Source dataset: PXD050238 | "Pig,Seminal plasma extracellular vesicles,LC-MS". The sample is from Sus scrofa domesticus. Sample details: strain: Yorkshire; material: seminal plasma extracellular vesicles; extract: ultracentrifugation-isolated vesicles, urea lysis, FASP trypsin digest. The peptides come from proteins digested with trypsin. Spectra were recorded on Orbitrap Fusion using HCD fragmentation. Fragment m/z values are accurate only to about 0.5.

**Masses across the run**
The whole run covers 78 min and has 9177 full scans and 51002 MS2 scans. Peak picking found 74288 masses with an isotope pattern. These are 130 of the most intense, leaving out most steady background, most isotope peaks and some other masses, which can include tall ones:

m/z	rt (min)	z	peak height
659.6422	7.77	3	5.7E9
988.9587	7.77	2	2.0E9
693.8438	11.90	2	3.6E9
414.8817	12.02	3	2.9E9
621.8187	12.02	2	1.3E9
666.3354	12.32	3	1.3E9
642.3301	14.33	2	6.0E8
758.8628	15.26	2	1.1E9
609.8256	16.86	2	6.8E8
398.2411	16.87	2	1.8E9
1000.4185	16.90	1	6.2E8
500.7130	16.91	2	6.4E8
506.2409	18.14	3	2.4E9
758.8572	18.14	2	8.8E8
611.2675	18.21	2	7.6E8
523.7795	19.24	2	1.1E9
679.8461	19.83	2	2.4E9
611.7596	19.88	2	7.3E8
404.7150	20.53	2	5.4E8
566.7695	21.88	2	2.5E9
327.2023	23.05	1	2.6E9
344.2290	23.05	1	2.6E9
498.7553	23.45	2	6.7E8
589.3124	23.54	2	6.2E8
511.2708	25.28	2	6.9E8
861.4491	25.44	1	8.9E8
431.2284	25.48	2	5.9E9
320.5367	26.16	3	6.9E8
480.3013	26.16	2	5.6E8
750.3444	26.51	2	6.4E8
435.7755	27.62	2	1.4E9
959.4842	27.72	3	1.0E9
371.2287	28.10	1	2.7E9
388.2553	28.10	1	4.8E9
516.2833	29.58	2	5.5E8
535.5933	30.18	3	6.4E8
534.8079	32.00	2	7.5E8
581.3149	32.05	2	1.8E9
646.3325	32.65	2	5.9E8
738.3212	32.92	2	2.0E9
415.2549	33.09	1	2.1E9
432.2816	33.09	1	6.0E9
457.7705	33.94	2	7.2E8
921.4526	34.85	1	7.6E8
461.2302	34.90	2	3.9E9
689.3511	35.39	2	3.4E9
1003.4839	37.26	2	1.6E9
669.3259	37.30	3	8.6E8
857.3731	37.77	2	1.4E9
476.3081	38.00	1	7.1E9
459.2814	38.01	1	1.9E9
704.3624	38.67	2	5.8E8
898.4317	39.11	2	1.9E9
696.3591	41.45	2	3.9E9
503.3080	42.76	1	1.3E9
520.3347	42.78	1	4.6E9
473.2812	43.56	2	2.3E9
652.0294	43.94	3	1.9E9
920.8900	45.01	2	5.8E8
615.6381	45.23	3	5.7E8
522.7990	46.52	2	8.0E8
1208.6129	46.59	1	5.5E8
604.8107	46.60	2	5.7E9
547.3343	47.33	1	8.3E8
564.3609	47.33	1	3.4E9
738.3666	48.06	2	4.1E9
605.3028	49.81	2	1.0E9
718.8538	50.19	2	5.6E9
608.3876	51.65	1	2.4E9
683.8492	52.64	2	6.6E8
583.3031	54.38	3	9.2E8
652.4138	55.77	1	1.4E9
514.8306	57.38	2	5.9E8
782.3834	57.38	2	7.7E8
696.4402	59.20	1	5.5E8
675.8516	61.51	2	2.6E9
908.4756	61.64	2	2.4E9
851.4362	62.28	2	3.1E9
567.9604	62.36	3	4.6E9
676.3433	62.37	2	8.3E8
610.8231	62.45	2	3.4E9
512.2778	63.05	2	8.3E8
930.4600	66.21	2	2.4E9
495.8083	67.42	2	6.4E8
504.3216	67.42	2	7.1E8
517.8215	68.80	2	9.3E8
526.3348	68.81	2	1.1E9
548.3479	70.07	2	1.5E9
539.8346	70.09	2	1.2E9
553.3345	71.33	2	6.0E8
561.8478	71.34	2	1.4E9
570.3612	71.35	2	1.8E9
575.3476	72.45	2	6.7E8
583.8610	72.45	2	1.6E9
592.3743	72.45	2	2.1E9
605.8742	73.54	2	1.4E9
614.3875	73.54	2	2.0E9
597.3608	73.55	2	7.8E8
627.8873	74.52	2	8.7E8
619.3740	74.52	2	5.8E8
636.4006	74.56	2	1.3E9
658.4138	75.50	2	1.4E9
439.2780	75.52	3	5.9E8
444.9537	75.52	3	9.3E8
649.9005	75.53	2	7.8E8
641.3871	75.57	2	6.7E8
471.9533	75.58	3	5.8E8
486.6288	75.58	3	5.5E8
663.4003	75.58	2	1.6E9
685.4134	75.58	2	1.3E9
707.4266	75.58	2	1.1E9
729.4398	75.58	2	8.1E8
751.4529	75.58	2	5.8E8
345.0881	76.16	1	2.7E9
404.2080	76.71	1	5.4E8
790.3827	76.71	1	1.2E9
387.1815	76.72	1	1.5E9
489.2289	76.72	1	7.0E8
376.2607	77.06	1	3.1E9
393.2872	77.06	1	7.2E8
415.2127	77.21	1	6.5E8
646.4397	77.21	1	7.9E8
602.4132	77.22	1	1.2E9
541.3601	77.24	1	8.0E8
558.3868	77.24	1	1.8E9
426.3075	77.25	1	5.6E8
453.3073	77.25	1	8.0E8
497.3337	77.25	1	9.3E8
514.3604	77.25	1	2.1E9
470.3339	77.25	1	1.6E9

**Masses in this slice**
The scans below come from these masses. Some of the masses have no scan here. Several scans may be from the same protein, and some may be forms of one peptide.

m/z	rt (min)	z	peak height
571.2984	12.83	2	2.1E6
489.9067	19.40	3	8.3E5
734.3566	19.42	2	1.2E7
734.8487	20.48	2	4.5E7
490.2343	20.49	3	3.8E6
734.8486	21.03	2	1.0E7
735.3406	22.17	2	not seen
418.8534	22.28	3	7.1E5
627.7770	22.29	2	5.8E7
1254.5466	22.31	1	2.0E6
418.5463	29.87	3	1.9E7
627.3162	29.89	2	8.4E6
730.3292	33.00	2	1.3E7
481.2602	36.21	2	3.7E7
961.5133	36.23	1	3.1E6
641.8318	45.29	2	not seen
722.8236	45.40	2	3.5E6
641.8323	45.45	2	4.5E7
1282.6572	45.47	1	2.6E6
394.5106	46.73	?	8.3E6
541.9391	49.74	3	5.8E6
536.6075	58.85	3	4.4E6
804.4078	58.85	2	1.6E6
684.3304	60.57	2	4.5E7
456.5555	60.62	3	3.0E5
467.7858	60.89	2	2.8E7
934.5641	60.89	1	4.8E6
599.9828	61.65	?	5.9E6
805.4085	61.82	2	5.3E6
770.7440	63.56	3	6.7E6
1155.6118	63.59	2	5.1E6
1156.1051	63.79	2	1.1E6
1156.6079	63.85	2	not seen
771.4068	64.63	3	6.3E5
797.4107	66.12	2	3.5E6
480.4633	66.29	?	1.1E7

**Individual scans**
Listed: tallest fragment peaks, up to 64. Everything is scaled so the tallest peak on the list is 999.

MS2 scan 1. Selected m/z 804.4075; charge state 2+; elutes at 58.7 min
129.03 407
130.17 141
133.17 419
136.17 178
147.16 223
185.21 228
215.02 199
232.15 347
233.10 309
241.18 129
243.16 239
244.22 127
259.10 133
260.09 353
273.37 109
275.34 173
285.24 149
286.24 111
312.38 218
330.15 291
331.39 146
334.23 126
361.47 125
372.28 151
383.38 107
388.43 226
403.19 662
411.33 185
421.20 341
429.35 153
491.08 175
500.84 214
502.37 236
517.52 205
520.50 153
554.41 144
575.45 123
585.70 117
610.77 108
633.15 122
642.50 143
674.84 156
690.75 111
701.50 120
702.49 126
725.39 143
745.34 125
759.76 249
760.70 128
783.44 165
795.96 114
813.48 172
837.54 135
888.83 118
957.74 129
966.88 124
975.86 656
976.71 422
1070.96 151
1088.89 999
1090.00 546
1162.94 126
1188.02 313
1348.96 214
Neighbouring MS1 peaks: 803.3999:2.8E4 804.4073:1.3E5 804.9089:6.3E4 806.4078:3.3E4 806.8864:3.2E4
Fragment annotation:
147.16 → y1
243.16 → b2-H2O
275.34 → y2
388.43 → y3
403.19 → b3-H2O
421.20 → b3
502.37 → b4-H2O
517.52 → y4
520.50 → b4
674.84 → y11++
702.49 → b6-H2O
759.76 → y6
760.70 → y6 iso1
888.83 → y7
957.74 → y8-H2O
975.86 → y8
976.71 → y8 iso1
1088.89 → y9
1090.00 → y9 iso1
1188.02 → y10
Suggested sequence: EMC[Carbamidomethyl]VLSELEELKK [99%]

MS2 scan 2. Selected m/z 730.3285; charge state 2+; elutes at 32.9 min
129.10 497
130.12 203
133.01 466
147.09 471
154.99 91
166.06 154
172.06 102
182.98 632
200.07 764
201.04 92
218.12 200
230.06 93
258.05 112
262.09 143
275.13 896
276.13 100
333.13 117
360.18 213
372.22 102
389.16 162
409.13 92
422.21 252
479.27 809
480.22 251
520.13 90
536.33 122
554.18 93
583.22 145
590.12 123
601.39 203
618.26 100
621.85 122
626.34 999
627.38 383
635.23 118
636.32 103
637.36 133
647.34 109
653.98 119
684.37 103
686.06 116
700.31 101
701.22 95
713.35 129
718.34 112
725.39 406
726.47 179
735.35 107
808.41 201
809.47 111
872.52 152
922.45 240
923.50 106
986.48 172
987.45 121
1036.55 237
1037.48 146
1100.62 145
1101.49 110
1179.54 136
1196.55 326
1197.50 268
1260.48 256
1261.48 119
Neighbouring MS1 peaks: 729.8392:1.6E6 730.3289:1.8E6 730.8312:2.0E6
Fragment annotation:
129.10 → y1-H2O
147.09 → y1
172.06 → a2
182.98 → b2-NH3
200.07 → b2
218.12 → y2
275.13 → y3
360.18 → b3
422.21 → y4
479.27 → y5
480.22 → y5 iso1
626.34 → y6
627.38 → y6 iso1
725.39 → y7
726.47 → y7 iso1
735.35 → b6
872.52 → y8
986.48 → y9
987.45 → y9 iso1
1100.62 → y10
1101.49 → y10 iso1
1260.48 → y11
1261.48 → y11 iso1
Suggested sequence: AQC[Carbamidomethyl]NNM[Oxidation]VFGFGAK [99%]

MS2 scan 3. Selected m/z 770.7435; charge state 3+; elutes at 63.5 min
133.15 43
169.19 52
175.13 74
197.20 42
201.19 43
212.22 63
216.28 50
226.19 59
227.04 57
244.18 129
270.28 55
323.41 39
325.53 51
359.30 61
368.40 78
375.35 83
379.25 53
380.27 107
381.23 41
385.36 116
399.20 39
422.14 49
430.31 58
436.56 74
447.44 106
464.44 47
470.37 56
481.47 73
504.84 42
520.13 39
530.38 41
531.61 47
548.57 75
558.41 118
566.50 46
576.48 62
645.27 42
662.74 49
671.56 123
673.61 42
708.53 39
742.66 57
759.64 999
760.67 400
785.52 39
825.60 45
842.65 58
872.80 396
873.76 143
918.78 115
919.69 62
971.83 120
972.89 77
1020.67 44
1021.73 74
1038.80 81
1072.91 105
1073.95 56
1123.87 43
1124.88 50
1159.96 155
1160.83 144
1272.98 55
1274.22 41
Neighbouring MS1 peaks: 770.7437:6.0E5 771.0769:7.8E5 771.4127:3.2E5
Fragment annotation:
244.18 → b2
359.30 → b3
380.27 → y6++
385.36 → y3
430.31 → b4
520.13 → b10++
531.61 → y4-NH3
548.57 → y4
558.41 → b5
576.48 → b11++
662.74 → y5
671.56 → b6
742.66 → y6-NH3
759.64 → y6
760.67 → y6 iso1
785.52 → b7
842.65 → b8
872.80 → y7
873.76 → y7 iso1
971.83 → y8
972.89 → y8 iso1
1020.67 → b10-H2O
1038.80 → b10
1072.91 → y9
1073.95 → y9 iso1
1159.96 → y10
1272.98 → y11
Suggested sequence: NEDAQINGPVISTVIPNYPIR [99%]

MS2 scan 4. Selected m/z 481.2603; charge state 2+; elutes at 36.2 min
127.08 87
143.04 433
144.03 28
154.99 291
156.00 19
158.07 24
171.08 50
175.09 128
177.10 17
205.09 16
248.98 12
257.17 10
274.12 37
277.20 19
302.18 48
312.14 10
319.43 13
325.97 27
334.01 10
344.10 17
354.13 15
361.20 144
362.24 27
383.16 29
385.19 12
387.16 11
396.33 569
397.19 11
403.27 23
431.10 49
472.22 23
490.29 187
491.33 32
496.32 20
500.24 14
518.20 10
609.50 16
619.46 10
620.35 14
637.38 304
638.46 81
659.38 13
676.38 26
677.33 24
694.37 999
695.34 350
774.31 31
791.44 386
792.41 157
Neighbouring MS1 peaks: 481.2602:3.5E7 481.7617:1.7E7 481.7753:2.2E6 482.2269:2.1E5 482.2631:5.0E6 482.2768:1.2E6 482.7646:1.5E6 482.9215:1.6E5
Fragment annotation:
143.04 → a2
158.07 → y1-NH3
171.08 → b2
175.09 → y1
274.12 → y2
361.20 → y3
362.24 → y3 iso1
396.33 → y7++
490.29 → y4
491.33 → y4 iso1
637.38 → y5
638.46 → y5 iso1
676.38 → y6-H2O
694.37 → y6
695.34 → y6 iso1
774.31 → y7-NH3
791.44 → y7
792.41 → y7 iso1
Suggested sequence: GIPGFESVR [99%]

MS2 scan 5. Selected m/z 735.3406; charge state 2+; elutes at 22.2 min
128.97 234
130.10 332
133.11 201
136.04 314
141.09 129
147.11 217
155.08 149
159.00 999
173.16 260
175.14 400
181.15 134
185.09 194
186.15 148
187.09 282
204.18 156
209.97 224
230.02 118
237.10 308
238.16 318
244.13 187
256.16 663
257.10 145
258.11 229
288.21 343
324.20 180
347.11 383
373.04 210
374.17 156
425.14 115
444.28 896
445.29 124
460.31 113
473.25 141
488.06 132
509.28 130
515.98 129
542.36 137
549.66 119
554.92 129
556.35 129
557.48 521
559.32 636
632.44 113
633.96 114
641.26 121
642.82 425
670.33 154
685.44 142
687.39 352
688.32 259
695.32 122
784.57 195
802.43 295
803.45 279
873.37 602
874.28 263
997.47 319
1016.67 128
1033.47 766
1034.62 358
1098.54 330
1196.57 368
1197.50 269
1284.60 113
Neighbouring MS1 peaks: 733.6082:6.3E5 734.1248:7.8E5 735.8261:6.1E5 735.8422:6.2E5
Fragment annotation:
136.04 → immonium Y
155.08 → b2-H2O
173.16 → b2
175.14 → y1
256.16 → b3-H2O
288.21 → y2
444.28 → y4
445.29 → y4 iso1
559.32 → y5
670.33 → y6-NH3
687.39 → y6
802.43 → y7
873.37 → y8
874.28 → y8 iso1
1033.47 → y9
1034.62 → y9 iso1
1196.57 → y10
1197.50 → y10 iso1
Suggested sequence: ATTYC[Carbamidomethyl]AN[Deamidated]QN[Deamidated]GVLR [95%] / ATTYC[Carbamidomethyl]ANQ[Deamidated]N[Deamidated]GVLR [5%]

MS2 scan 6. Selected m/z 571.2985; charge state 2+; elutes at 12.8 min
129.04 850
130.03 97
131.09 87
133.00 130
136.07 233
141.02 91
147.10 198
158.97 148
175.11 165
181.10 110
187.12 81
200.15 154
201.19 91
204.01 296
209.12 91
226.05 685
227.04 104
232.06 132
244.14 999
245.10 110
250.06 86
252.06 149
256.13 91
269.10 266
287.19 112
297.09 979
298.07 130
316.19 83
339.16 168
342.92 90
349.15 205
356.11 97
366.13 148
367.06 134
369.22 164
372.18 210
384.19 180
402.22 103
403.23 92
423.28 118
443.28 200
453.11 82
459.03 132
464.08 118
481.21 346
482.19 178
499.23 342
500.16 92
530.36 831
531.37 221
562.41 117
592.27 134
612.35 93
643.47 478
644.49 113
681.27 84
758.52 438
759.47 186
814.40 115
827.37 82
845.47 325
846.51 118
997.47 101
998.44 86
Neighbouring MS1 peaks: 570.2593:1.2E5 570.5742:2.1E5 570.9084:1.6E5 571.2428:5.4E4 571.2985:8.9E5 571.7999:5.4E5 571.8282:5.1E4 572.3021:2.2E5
Fragment annotation:
129.04 → y1-H2O
147.10 → y1
209.12 → b2-NH3
226.05 → b2
244.14 → y2
269.10 → a3
297.09 → b3
356.11 → a4
366.13 → b4-H2O
372.18 → y3
384.19 → b4
423.28 → y8++
443.28 → y4
481.21 → b5-H2O
499.23 → b5
500.16 → b5 iso1
530.36 → y5
531.37 → y5 iso1
562.41 → parent-H2O++
612.35 → b6
643.47 → y6
644.49 → y6 iso1
681.27 → b7-H2O
758.52 → y7
759.47 → y7 iso1
845.47 → y8
846.51 → y8 iso1
Suggested sequence: [Gln->pyro-Glu]-QNASDLSAKPK [99%]

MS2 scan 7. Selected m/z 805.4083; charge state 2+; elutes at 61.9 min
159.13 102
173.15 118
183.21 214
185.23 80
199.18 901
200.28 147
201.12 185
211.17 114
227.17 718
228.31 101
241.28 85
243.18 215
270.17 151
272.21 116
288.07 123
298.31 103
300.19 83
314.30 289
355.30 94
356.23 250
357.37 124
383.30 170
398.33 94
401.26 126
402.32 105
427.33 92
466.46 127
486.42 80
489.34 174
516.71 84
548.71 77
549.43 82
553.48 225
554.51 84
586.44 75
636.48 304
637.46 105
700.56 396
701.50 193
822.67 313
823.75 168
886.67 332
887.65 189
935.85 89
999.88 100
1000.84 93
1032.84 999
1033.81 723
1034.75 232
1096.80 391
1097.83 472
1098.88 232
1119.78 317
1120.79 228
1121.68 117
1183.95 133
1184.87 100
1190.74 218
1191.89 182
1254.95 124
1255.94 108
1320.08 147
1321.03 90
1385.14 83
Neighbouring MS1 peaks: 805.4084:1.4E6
Fragment annotation:
159.13 → immonium W
199.18 → a2
227.17 → b2
356.23 → b3
427.33 → b4
466.46 → y4
486.42 → a5
548.71 → y9++
553.48 → y5
554.51 → y5 iso1
700.56 → y6
701.50 → y6 iso1
886.67 → y7
887.65 → y7 iso1
999.88 → y8
1096.80 → y9
1183.95 → y10 or b11-H2O
1254.95 → y11
1255.94 → y11 iso1
Suggested sequence: LLEASPLWFSGSM[Oxidation]R [99%]

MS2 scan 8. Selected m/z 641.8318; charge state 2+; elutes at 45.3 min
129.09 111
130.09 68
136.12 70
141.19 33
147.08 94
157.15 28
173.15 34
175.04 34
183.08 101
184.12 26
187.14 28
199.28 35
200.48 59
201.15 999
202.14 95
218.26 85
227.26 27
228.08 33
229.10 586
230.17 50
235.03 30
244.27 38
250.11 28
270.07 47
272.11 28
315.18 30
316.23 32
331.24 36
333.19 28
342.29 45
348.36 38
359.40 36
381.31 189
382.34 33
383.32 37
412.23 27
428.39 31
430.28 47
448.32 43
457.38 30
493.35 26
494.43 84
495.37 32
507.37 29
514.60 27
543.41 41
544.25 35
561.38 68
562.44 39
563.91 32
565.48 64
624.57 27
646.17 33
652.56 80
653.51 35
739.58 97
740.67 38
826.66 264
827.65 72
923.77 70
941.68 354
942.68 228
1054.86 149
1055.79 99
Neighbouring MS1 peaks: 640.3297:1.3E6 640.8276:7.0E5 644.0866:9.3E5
Fragment annotation:
129.09 → y1-H2O
136.12 → immonium Y
147.08 → y1
201.15 → a2
218.26 → y2
229.10 → b2
342.29 → b3
381.31 → y3
382.34 → y3 iso1
457.38 → b4
494.43 → y4
495.37 → y4 iso1
565.48 → y5
652.56 → y6
653.51 → y6 iso1
739.58 → y7
740.67 → y7 iso1
826.66 → y8
827.65 → y8 iso1
941.68 → y9
942.68 → y9 iso1
1054.86 → y10
1055.79 → y10 iso1
Suggested sequence: DLLDSSSALYAK [99%]

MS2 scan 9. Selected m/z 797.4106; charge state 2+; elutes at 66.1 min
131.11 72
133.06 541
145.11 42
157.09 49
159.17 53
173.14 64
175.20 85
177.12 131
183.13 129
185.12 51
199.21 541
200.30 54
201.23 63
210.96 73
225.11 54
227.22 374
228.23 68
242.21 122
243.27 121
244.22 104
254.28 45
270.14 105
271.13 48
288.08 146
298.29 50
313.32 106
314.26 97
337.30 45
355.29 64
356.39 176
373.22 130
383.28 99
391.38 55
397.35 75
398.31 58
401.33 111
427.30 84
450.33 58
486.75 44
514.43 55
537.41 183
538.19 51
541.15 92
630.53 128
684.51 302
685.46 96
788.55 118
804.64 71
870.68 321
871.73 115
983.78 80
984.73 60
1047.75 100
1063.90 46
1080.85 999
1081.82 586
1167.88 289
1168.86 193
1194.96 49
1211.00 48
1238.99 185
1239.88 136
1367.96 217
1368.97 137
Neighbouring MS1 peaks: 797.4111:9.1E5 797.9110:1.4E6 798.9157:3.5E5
Relative to scan 7, the neutral mass is about 16.00 Da lighter. Shared peaks include that scan's b2 and b3. Moved by the same mass: that scan's y4 to 450.33, y5 to 537.41, y6 to 684.51, y7 to 870.68, y8 to 983.78.
Fragment annotation:
159.17 → immonium W
175.20 → y1
199.21 → a2
227.22 → b2
356.39 → b3
450.33 → y4
486.75 → a5
514.43 → b5
537.41 → y5
541.15 → y9++
684.51 → y6
685.46 → y6 iso1
788.55 → parent-H2O++
870.68 → y7
871.73 → y7 iso1
983.78 → y8
984.73 → y8 iso1
1063.90 → y9-NH3
1080.85 → y9
1081.82 → y9 iso1
1167.88 → y10
1168.86 → y10 iso1
1238.99 → y11
1239.88 → y11 iso1
1367.96 → y12
1368.97 → y12 iso1
Suggested sequence: LLEASPLWFSGSMR [99%]

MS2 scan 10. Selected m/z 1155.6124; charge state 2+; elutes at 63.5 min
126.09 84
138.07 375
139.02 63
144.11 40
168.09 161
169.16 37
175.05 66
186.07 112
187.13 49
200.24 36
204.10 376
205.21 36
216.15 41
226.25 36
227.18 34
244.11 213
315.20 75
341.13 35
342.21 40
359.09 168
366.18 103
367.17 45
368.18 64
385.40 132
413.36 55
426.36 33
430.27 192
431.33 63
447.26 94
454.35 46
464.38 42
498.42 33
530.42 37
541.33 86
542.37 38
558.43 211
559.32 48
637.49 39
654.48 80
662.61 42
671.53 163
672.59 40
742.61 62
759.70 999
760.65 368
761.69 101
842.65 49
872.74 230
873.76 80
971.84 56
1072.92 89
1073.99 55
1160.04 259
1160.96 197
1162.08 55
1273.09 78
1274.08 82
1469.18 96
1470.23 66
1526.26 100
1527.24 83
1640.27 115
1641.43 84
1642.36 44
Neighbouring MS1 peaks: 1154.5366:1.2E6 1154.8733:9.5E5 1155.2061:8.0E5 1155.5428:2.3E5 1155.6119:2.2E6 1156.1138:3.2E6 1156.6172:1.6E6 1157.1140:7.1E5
The same neutral mass as scan 3, in a different charge state and at about the same time. The peaks in common include scan 3's y3, y5, y6, y7, y8, y9, y10 and y11.
Fragment annotation:
216.15 → a2
226.25 → b2-H2O
244.11 → b2
342.21 → b3-NH3
359.09 → b3
385.40 → y3
413.36 → b4-NH3
430.27 → b4
431.33 → b4 iso1
541.33 → b5-NH3
542.37 → b5-NH3 iso1
558.43 → b5
559.32 → b5 iso1
654.48 → b6-NH3
662.61 → y5
671.53 → b6
672.59 → b6 iso1
742.61 → y6-NH3
759.70 → y6
760.65 → y6 iso1
842.65 → b8
872.74 → y7
873.76 → y7 iso1
971.84 → y8
1072.92 → y9
1073.99 → y9 iso1
1160.04 → y10
1160.96 → y10 iso1
1273.09 → y11
1469.18 → y13
1470.23 → y13 iso1
1526.26 → y14
1527.24 → y14 iso1
1640.27 → y15
1641.43 → y15 iso1
Suggested sequence: NEDAQINGPVISTVIPNYPIR [99%]

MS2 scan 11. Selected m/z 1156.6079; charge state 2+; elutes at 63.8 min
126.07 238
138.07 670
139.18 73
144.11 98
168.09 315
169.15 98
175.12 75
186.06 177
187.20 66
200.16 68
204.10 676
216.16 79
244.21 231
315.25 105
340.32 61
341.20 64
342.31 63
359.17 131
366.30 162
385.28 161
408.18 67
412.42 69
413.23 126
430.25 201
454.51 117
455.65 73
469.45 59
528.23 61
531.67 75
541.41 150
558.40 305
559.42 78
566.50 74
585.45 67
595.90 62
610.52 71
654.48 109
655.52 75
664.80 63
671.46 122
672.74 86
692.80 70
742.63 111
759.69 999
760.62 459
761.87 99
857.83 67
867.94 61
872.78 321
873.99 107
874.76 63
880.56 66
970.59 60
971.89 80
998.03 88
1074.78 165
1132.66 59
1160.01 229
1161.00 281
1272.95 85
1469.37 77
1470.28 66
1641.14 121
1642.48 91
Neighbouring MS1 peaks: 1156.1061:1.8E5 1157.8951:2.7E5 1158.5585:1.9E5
Fragment annotation:
175.12 → y1
216.16 → a2
244.21 → b2
341.20 → b3-H2O
359.17 → b3
385.28 → y3
412.42 → b4-H2O
413.23 → b4-NH3
430.25 → b4
541.41 → b5-NH3
558.40 → b5
559.42 → b5 iso1
654.48 → b6-NH3
671.46 → b6
742.63 → y6-NH3
759.69 → y6
760.62 → y6 iso1
872.78 → y7
971.89 → y8
1160.01 → y10
1272.95 → y11
1641.14 → y15
Suggested sequence: NEDAQIN[Deamidated]GPVISTVIPNYPIR selected as M+1 [90%]

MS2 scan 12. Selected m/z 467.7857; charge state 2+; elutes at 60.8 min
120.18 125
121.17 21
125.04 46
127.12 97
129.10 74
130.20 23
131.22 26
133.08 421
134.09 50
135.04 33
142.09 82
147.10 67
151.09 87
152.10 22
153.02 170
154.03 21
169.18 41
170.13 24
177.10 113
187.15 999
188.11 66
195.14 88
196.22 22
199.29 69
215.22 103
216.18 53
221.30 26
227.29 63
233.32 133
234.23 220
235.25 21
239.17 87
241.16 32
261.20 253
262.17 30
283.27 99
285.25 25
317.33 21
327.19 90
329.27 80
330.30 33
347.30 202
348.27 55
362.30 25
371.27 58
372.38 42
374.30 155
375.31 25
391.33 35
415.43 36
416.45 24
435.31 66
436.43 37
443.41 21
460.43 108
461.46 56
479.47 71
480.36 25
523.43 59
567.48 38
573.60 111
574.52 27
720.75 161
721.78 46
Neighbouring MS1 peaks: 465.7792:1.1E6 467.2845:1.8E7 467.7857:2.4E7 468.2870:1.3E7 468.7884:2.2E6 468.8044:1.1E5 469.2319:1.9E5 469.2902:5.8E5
Fragment annotation:
120.18 → immonium F
187.15 → a2
215.22 → b2
234.23 → y2
329.27 → y3-H2O
347.30 → y3
362.30 → b3
443.41 → y4-NH3
460.43 → y4
573.60 → y5
574.52 → y5 iso1
Suggested sequence: DVFLILSK [99%]

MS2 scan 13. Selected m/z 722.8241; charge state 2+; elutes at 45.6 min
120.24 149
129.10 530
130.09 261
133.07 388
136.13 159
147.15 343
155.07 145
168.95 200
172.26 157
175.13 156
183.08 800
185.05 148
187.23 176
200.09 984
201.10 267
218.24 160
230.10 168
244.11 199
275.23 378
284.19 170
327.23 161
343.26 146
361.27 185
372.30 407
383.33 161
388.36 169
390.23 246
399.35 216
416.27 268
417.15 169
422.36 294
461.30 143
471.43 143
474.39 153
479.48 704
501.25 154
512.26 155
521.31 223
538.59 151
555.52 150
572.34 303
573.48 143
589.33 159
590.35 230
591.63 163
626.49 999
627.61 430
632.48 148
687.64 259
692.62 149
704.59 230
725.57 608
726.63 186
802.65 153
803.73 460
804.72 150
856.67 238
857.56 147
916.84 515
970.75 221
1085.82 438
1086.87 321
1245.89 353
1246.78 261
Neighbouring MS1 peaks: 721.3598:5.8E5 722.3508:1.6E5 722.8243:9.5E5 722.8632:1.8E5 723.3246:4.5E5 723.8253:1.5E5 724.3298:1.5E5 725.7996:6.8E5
Relative to scan 2, the neutral mass is about 15.01 Da lighter. The peaks in common include that scan's b2, y1, y2, y3, y4, y5, y6 and y7. Moved by the same mass: scan 2's y10 to 1085.82, y11 to 1245.89.
Fragment annotation:
120.24 → immonium F
129.10 → y1-H2O
147.15 → y1
172.26 → a2
183.08 → b2-NH3
200.09 → b2
218.24 → y2
275.23 → y3
343.26 → b3-NH3
422.36 → y4
461.30 → y5-H2O
479.48 → y5
572.34 → b5-NH3
573.48 → b5-NH3 iso1
589.33 → b5
626.49 → y6
627.61 → y6 iso1
687.64 → y12++
725.57 → y7
726.63 → y7 iso1
856.67 → y8
857.56 → y8 iso1
970.75 → y9
1085.82 → y10
1086.87 → y10 iso1
1245.89 → y11
1246.78 → y11 iso1
Suggested sequence: AQC[Carbamidomethyl]N[Deamidated]NMVFGFGAK [75%] / AQC[Carbamidomethyl]NN[Deamidated]MVFGFGAK [25%]

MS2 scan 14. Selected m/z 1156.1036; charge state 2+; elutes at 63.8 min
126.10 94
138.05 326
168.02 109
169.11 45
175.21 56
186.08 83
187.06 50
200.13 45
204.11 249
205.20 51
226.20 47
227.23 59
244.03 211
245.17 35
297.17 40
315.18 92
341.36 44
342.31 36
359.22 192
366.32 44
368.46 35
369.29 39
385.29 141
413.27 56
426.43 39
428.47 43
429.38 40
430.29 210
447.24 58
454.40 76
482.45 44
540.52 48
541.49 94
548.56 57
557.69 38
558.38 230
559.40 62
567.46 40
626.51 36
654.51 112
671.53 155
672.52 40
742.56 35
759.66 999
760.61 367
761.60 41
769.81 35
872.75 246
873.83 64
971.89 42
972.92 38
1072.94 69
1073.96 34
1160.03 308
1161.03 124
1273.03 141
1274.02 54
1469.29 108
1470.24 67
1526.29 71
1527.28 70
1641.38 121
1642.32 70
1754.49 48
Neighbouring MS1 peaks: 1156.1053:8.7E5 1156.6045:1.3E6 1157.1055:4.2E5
Against scan 10, this peptide measures about 0.98 Da heavier. The peaks in common include that scan's y6, y7, y8, y9, y10, y11, y13 and y14.
Fragment annotation:
175.21 → y1
226.20 → b2-H2O
227.23 → b2-NH3
244.03 → b2
341.36 → b3-H2O
359.22 → b3
368.46 → y3-NH3
385.29 → y3
413.27 → b4-NH3
430.29 → b4
540.52 → b5-H2O
541.49 → b5-NH3
548.56 → y4
558.38 → b5
559.40 → b5 iso1
654.51 → b6-NH3
671.53 → b6
672.52 → b6 iso1
742.56 → y6-NH3
759.66 → y6
760.61 → y6 iso1
872.75 → y7
873.83 → y7 iso1
971.89 → y8
1072.94 → y9
1073.96 → y9 iso1
1160.03 → y10
1161.03 → y10 iso1
1273.03 → y11
1274.02 → y11 iso1
1469.29 → y13
1470.24 → y13 iso1
1526.29 → y14
1527.28 → y14 iso1
1641.38 → y15
1642.32 → y15 iso1
Suggested sequence: NEDAQIN[Deamidated]GPVISTVIPNYPIR [90%]

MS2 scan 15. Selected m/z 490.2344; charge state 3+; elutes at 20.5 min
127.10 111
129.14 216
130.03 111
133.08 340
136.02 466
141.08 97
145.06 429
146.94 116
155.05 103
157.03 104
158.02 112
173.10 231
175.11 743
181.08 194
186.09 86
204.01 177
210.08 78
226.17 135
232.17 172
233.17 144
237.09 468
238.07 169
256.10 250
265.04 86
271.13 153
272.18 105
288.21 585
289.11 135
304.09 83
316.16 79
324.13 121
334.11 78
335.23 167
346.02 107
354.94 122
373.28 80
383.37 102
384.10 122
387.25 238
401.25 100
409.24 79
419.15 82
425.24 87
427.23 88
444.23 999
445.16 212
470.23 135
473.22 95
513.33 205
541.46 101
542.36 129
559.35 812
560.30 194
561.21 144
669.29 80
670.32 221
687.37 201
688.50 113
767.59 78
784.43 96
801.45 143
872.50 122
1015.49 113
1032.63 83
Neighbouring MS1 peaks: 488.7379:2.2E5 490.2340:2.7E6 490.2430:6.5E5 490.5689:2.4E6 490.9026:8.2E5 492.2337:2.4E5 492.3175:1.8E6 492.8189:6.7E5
Against scan 5, the neutral mass is about 0.99 Da lighter. Recurring here: scan 5's b2, y1, y2, y4, y5 and y6.
Fragment annotation:
136.02 → immonium Y
145.06 → a2
155.05 → b2-H2O
173.10 → b2
175.11 → y1
256.10 → b3-H2O
271.13 → y2-NH3
288.21 → y2
387.25 → y3
401.25 → y7++
409.24 → a4
419.15 → b4-H2O
427.23 → y4-NH3
444.23 → y4
445.16 → y4 iso1
513.33 → b9++
559.35 → y5
560.30 → y5 iso1
670.32 → y6-NH3
687.37 → y6
688.50 → y6 iso1
784.43 → y7-NH3
801.45 → y7
872.50 → y8
1015.49 → y9-NH3
1032.63 → y9
Suggested sequence: ATTYC[Carbamidomethyl]ANQN[Deamidated]GVLR [98%]

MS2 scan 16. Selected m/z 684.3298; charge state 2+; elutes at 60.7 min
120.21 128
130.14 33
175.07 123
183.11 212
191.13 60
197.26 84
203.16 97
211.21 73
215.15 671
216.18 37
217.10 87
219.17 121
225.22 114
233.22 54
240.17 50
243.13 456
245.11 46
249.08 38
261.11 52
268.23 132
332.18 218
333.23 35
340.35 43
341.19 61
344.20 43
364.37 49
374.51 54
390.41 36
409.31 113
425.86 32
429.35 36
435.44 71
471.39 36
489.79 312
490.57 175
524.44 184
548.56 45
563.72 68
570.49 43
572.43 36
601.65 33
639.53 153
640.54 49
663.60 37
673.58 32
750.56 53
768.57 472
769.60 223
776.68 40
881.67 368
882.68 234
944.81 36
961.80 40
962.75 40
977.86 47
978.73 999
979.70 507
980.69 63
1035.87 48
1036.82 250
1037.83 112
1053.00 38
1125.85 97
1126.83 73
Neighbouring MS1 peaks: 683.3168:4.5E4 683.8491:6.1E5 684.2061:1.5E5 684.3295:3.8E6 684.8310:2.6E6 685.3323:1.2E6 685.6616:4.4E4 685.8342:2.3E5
Fragment annotation:
120.21 → immonium F
175.07 → y1
215.15 → a2
225.22 → b2-H2O
243.13 → b2
390.41 → b3
409.31 → y3
489.79 → y8++
524.44 → y4
563.72 → y9++
639.53 → y5
640.54 → y5 iso1
750.56 → y6-H2O
768.57 → y6
769.60 → y6 iso1
881.67 → y7
882.68 → y7 iso1
961.80 → y8-NH3
978.73 → y8
979.70 → y8 iso1
1125.85 → y9
1126.83 → y9 iso1
Suggested sequence: ELFPLEDDSFR [99%]

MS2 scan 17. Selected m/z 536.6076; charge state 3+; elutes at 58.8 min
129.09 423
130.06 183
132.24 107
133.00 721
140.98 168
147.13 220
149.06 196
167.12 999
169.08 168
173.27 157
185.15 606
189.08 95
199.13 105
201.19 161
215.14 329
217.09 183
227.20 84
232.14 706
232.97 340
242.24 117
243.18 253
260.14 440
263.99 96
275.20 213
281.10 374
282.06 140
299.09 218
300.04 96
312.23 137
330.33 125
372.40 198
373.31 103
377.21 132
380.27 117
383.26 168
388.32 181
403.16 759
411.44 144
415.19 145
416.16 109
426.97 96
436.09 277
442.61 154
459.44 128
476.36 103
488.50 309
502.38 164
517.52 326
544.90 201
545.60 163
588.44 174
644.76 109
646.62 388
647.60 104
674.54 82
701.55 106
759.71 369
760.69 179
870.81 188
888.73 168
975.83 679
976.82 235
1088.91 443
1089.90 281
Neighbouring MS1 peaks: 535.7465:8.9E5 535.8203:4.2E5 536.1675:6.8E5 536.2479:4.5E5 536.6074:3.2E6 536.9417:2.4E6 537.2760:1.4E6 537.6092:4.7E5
Same neutral mass as scan 1, in a different charge state and at about the same time. The peaks in common include that scan's y1, y3, y4, y6, y7, y8, y9 and y11++.
Fragment annotation:
147.13 → y1
388.32 → y3
488.50 → y8++
502.38 → b4-H2O
517.52 → y4
544.90 → y9++
646.62 → y5
647.60 → y5 iso1
674.54 → y11++
759.71 → y6
760.69 → y6 iso1
888.73 → y7
975.83 → y8
976.82 → y8 iso1
1088.91 → y9
1089.90 → y9 iso1
Suggested sequence: EMC[Carbamidomethyl]VLSELEELKK [99%]

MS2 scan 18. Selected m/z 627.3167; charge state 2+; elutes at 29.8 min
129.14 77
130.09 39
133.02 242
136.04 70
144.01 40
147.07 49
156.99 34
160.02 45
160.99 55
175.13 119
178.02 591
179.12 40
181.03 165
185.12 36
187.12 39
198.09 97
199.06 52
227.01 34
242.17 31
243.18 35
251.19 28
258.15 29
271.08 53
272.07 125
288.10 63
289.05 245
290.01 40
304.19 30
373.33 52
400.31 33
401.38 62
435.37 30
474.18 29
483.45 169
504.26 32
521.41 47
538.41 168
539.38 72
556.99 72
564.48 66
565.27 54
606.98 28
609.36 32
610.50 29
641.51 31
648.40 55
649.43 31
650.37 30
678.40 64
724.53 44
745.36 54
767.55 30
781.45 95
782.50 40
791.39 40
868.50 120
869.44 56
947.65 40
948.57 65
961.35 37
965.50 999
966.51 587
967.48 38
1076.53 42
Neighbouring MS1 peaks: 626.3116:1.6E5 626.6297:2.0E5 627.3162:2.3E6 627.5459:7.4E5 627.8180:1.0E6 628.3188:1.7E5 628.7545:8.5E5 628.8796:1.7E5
Fragment annotation:
133.02 → a1
175.13 → y1
272.07 → b2-NH3
288.10 → y2
289.05 → b2
401.38 → y3
483.45 → y8++
521.41 → y4-NH3
538.41 → y4
539.38 → y4 iso1
724.53 → y5
781.45 → y6
782.50 → y6 iso1
868.50 → y7
869.44 → y7 iso1
947.65 → y8-H2O
965.50 → y8
1076.53 → y9-NH3
Suggested sequence: C[Carbamidomethyl]QPSGWHILR [99%]

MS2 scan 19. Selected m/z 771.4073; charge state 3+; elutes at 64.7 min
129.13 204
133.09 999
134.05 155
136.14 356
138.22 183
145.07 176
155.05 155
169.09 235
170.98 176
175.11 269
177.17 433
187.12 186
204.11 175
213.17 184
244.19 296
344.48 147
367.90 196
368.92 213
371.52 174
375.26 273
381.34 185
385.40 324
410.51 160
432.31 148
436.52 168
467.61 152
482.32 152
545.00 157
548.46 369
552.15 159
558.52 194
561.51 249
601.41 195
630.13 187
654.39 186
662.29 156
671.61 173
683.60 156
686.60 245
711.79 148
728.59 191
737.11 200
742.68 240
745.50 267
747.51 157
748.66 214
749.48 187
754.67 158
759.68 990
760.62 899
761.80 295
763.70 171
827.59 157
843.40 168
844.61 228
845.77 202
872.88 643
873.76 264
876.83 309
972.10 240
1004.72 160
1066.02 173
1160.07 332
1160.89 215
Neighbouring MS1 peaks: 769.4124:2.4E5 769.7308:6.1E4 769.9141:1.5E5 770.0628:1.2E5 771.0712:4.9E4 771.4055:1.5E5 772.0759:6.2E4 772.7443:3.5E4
Fragment annotation:
136.14 → immonium Y
175.11 → y1
244.19 → b2
385.40 → y3
548.46 → y4
558.52 → b5
654.39 → b6-NH3
662.29 → y5 or b13-H2O++
686.60 → y12++
759.68 → y6
763.70 → y14++
843.40 → b8
872.88 → y7
873.76 → y7 iso1
1160.07 → y10
1160.89 → y10 iso1
Suggested sequence: NEDAQIN[Deamidated]GPVISTVIPNYPIR selected as M+1 [85%] / none of these [15%]

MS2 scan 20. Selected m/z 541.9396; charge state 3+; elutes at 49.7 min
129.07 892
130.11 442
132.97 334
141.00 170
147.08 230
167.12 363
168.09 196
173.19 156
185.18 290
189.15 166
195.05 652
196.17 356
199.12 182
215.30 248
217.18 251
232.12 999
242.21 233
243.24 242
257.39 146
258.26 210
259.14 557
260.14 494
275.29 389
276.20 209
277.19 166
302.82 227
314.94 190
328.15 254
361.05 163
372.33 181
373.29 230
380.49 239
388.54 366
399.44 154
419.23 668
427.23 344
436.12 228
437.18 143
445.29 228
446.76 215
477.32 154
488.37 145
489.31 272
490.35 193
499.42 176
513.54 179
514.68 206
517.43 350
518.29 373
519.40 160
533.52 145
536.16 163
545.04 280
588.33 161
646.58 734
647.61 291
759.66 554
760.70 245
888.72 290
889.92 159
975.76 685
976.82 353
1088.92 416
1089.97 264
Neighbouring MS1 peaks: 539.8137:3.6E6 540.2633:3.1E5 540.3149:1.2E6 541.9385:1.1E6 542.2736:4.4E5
Relative to scan 17, this peptide measures about 16.00 Da heavier. Shared peaks include scan 17's y4, y5, y6, y7, y8, y8++, y9 and y9++.
Fragment annotation:
195.05 → y3++
257.39 → y2-H2O
275.29 → y2
380.49 → y6++
388.54 → y3
436.12 → y7-H2O++
488.37 → y8++
499.42 → y12+++ or y4-H2O
517.43 → y4
545.04 → y9++
646.58 → y5
647.61 → y5 iso1
759.66 → y6
760.70 → y6 iso1
888.72 → y7
889.92 → y7 iso1
975.76 → y8
976.82 → y8 iso1
1088.92 → y9
1089.97 → y9 iso1
Suggested sequence: EM[Oxidation]C[Carbamidomethyl]VLSELEELKK [99%]

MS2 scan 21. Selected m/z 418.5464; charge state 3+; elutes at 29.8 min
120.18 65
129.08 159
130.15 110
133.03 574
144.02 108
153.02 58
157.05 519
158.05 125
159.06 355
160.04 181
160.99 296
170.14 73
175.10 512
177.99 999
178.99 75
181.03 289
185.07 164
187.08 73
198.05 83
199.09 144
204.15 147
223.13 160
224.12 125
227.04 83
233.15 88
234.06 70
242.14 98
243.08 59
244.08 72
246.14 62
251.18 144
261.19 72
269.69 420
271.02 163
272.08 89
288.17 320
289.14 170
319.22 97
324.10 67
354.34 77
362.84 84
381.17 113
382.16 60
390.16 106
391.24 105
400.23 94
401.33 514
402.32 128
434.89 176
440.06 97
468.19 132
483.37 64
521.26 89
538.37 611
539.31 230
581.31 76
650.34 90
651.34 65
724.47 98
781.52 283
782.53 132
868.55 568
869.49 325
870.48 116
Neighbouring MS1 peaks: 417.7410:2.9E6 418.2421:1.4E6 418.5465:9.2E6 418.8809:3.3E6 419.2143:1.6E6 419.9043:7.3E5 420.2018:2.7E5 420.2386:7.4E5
Same neutral mass as scan 18, at another charge and at about the same time. The peaks in common include that scan's y1, y2, y3, y4, y5, y6, y7 and y8++.
Fragment annotation:
133.03 → a1
157.05 → y1-H2O
159.06 → immonium W
175.10 → y1
269.69 → y4++
288.17 → y2
362.84 → y5++
401.33 → y3
402.32 → y3 iso1
434.89 → y7++
483.37 → y8++
538.37 → y4
539.31 → y4 iso1
724.47 → y5
781.52 → y6
782.53 → y6 iso1
868.55 → y7
869.49 → y7 iso1
Suggested sequence: C[Carbamidomethyl]QPSGWHILR [99%]

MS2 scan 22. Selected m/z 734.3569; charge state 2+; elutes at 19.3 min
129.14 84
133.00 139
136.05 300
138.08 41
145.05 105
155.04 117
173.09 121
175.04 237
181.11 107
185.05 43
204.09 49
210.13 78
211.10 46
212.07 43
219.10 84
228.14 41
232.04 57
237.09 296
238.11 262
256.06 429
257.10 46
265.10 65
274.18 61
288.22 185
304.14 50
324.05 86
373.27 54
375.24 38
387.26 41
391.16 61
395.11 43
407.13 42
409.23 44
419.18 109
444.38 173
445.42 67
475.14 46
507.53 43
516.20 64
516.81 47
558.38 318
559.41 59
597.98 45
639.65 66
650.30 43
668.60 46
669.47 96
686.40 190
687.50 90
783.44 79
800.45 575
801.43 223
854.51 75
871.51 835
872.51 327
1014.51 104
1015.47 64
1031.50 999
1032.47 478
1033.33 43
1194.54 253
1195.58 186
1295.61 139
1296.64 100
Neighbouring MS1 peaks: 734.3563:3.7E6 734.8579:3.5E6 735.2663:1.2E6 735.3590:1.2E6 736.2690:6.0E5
Compared with scan 15, this peptide measures about 0.98 Da lighter. Shared peaks include scan 15's b2, y1, y2, y3 and y4.
Fragment annotation:
136.05 → immonium Y
145.05 → a2
155.04 → b2-H2O
173.09 → b2
175.04 → y1
256.06 → b3-H2O
274.18 → b3
288.22 → y2
387.26 → y3
409.23 → a4
419.18 → b4-H2O
444.38 → y4
445.42 → y4 iso1
516.20 → y9++
558.38 → y5
559.41 → y5 iso1
597.98 → y10++
650.30 → b6-H2O
686.40 → y6
687.50 → y6 iso1
783.44 → y7-NH3
800.45 → y7
801.43 → y7 iso1
854.51 → y8-NH3
871.51 → y8
872.51 → y8 iso1
1014.51 → y9-NH3
1015.47 → y9-NH3 iso1
1031.50 → y9
1032.47 → y9 iso1
1194.54 → y10
1195.58 → y10 iso1
1295.61 → y11
1296.64 → y11 iso1
Suggested sequence: ATTYC[Carbamidomethyl]ANQNGVLR [99%]

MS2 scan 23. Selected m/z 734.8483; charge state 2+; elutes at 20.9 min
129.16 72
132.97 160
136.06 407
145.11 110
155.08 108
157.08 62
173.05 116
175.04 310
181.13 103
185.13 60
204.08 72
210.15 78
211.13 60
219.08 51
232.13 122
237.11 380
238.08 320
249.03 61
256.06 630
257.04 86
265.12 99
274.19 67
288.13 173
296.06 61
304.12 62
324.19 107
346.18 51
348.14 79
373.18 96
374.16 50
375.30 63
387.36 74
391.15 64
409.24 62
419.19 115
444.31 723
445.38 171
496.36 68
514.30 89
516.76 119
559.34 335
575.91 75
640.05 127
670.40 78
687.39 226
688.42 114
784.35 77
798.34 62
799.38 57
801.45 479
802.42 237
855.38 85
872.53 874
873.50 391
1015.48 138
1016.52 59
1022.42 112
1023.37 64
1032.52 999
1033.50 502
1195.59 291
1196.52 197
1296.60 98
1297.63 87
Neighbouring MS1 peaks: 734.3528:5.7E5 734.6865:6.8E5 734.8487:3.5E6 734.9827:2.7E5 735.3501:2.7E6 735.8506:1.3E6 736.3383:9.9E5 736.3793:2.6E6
The same neutral mass as scan 15, at another charge and at about the same time. Shared peaks include scan 15's y2, y3, y4, y5, y6, y7, y8 and y9.
Fragment annotation:
136.06 → immonium Y
145.11 → a2
155.08 → b2-H2O
157.08 → y1-H2O
173.05 → b2
175.04 → y1
256.06 → b3-H2O
274.19 → b3
288.13 → y2
387.36 → y3
409.24 → a4
419.19 → b4-H2O
444.31 → y4
445.38 → y4 iso1
516.76 → y9++
559.34 → y5
640.05 → y11-H2O++
670.40 → y6-NH3
687.39 → y6
688.42 → y6 iso1
784.35 → y7-NH3
801.45 → y7
802.42 → y7 iso1
855.38 → y8-NH3
872.53 → y8
873.50 → y8 iso1
1015.48 → y9-NH3
1016.52 → y9-NH3 iso1
1032.52 → y9
1033.50 → y9 iso1
1195.59 → y10
1196.52 → y10 iso1
1296.60 → y11
1297.63 → y11 iso1
Suggested sequence: ATTYC[Carbamidomethyl]ANQN[Deamidated]GVLR [98%]

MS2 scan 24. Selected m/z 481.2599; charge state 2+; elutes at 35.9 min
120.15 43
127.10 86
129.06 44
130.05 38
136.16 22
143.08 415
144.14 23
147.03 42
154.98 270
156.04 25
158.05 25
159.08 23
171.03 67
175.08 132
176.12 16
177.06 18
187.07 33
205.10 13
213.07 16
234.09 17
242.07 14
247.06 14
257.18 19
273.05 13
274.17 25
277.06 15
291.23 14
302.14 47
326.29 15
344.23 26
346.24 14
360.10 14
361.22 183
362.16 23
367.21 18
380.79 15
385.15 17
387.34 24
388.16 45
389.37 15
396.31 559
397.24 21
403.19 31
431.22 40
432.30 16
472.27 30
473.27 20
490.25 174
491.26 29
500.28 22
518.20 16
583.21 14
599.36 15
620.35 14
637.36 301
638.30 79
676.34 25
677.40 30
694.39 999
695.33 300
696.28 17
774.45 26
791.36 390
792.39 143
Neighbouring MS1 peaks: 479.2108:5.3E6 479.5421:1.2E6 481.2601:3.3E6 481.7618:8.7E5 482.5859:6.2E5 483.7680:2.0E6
The same precursor as scan 4 and at about the same time. Shared peaks include scan 4's y1, y2, y3, y4, y5, y6, y7 and y7++.
Fragment annotation:
120.15 → immonium F
143.08 → a2
158.05 → y1-NH3
171.03 → b2
175.08 → y1
274.17 → y2
344.23 → y3-NH3
361.22 → y3
362.16 → y3 iso1
396.31 → y7++
490.25 → y4
491.26 → y4 iso1
637.36 → y5
638.30 → y5 iso1
676.34 → y6-H2O
677.40 → y6-NH3
694.39 → y6
695.33 → y6 iso1
774.45 → y7-NH3
791.36 → y7
792.39 → y7 iso1
Suggested sequence: GIPGFESVR [99%]

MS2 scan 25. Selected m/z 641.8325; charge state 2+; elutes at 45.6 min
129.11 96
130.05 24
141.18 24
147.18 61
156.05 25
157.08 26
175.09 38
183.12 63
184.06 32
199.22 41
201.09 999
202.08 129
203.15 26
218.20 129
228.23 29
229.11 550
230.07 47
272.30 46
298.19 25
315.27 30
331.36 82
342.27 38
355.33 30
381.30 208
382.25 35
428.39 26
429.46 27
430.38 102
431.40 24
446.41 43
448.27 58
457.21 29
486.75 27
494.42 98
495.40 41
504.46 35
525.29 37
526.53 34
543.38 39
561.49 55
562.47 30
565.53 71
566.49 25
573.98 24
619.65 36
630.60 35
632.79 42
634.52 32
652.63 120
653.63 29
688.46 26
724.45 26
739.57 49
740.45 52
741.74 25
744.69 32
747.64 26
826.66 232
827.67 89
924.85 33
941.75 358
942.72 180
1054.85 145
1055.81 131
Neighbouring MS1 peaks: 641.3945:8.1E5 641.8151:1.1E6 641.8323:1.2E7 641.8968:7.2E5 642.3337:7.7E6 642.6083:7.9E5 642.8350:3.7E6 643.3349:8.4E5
The same precursor as scan 8 and at about the same time. Recurring here: scan 8's y3, y4, y5, y6, y7, y8, y9 and y10.
Fragment annotation:
129.11 → y1-H2O
147.18 → y1
201.09 → a2
218.20 → y2
229.11 → b2
342.27 → b3
381.30 → y3
382.25 → y3 iso1
429.46 → a4
494.42 → y4
495.40 → y4 iso1
565.53 → y5
566.49 → y5 iso1
634.52 → y6-H2O
652.63 → y6
653.63 → y6 iso1
739.57 → y7
826.66 → y8
827.67 → y8 iso1
941.75 → y9
942.72 → y9 iso1
1054.85 → y10
Suggested sequence: DLLDSSSALYAK [99%]

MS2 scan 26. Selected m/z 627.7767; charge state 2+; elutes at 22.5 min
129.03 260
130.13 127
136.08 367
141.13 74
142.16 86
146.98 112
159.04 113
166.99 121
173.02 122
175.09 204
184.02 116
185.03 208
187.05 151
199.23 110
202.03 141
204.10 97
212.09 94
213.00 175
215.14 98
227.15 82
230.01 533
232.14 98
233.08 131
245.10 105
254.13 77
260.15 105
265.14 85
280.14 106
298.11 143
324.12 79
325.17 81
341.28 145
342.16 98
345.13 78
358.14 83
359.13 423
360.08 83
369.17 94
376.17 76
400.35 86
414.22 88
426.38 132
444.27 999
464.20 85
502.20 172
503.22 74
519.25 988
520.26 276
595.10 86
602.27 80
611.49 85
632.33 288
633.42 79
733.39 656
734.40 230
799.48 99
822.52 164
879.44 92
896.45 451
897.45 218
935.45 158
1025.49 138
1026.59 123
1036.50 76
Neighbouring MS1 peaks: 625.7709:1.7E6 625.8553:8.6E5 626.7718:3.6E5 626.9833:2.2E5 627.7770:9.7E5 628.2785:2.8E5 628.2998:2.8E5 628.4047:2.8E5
Fragment annotation:
136.08 → immonium Y
175.09 → y1
202.03 → a2
212.09 → b2-H2O
213.00 → b2-NH3
230.01 → b2
245.10 → y2-NH3
359.13 → b3
360.08 → b3 iso1
502.20 → y4-NH3
503.22 → y4-NH3 iso1
519.25 → y4
520.26 → y4 iso1
632.33 → y5
633.42 → y5 iso1
733.39 → y6
734.40 → y6 iso1
879.44 → y7-NH3
896.45 → y7
897.45 → y7 iso1
1025.49 → y8
Suggested sequence: NDEYTLPC[Carbamidomethyl]SR [99%]

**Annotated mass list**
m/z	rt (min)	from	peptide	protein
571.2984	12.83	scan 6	[Gln->pyro-Glu]-QNASDLSAKPK	ADGRF1
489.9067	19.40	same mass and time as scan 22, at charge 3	ATTYC[Carbamidomethyl]ANQNGVLR	ADGRF1
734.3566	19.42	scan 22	ATTYC[Carbamidomethyl]ANQNGVLR	ADGRF1
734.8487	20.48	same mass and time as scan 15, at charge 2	ATTYC[Carbamidomethyl]ANQN[Deamidated]GVLR	ADGRF1
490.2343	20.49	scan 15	ATTYC[Carbamidomethyl]ANQN[Deamidated]GVLR	ADGRF1
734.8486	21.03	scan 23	ATTYC[Carbamidomethyl]ANQN[Deamidated]GVLR	ADGRF1
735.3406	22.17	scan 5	ATTYC[Carbamidomethyl]AN[Deamidated]QN[Deamidated]GVLR (site uncertain)	ADGRF1
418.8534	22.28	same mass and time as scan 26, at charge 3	NDEYTLPC[Carbamidomethyl]SR	ADGRF1
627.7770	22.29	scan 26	NDEYTLPC[Carbamidomethyl]SR	ADGRF1
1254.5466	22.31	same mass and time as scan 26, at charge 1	NDEYTLPC[Carbamidomethyl]SR	ADGRF1
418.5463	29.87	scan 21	C[Carbamidomethyl]QPSGWHILR	ADGRF1
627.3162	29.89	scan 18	C[Carbamidomethyl]QPSGWHILR	ADGRF1
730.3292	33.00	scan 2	AQC[Carbamidomethyl]NNM[Oxidation]VFGFGAK	ADGRF1
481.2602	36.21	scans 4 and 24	GIPGFESVR	ADGRF1
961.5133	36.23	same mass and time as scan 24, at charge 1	GIPGFESVR	ADGRF1
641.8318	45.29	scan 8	DLLDSSSALYAK	ADGRF1
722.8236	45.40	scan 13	AQC[Carbamidomethyl]N[Deamidated]NMVFGFGAK (site uncertain)	ADGRF1
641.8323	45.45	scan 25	DLLDSSSALYAK	ADGRF1
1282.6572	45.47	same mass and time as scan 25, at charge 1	DLLDSSSALYAK	ADGRF1
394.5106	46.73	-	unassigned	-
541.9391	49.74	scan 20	EM[Oxidation]C[Carbamidomethyl]VLSELEELKK	ADGRF1
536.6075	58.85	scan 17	EMC[Carbamidomethyl]VLSELEELKK	ADGRF1
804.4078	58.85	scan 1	EMC[Carbamidomethyl]VLSELEELKK	ADGRF1
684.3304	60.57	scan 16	ELFPLEDDSFR	ADGRF1
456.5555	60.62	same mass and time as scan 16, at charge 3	ELFPLEDDSFR	ADGRF1
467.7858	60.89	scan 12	DVFLILSK	ADGRF1 (or a close relative)
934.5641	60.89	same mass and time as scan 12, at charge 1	DVFLILSK	ADGRF1 (or a close relative)
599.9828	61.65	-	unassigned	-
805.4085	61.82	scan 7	LLEASPLWFSGSM[Oxidation]R	ADGRF1
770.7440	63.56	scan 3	NEDAQINGPVISTVIPNYPIR	ADGRF1
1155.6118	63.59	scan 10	NEDAQINGPVISTVIPNYPIR	ADGRF1
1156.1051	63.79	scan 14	NEDAQIN[Deamidated]GPVISTVIPNYPIR	ADGRF1
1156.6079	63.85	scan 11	NEDAQIN[Deamidated]GPVISTVIPNYPIR selected as M+1	ADGRF1
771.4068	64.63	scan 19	NEDAQIN[Deamidated]GPVISTVIPNYPIR selected as M+1	ADGRF1
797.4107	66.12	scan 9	LLEASPLWFSGSMR	ADGRF1
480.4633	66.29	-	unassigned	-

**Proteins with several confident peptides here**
- Scans 1, 2, 3, 4, 5, 6, 7, 8, 9, 10, 11, 12, 13, 14, 15, 16, 17, 18, 19, 20, 21, 22, 23, 24, 25 and 26: 12 peptides of Adhesion G protein-coupled receptor F1 (ADGRF1, A0A4X1V3F9). These scans cover residues 88-101, 107-119, 182-193, 208-216, 257-267, 272-294, 304-326, 513-541 and 882-892 of its 927 residues. 1 of the peptides could also come from a close relative.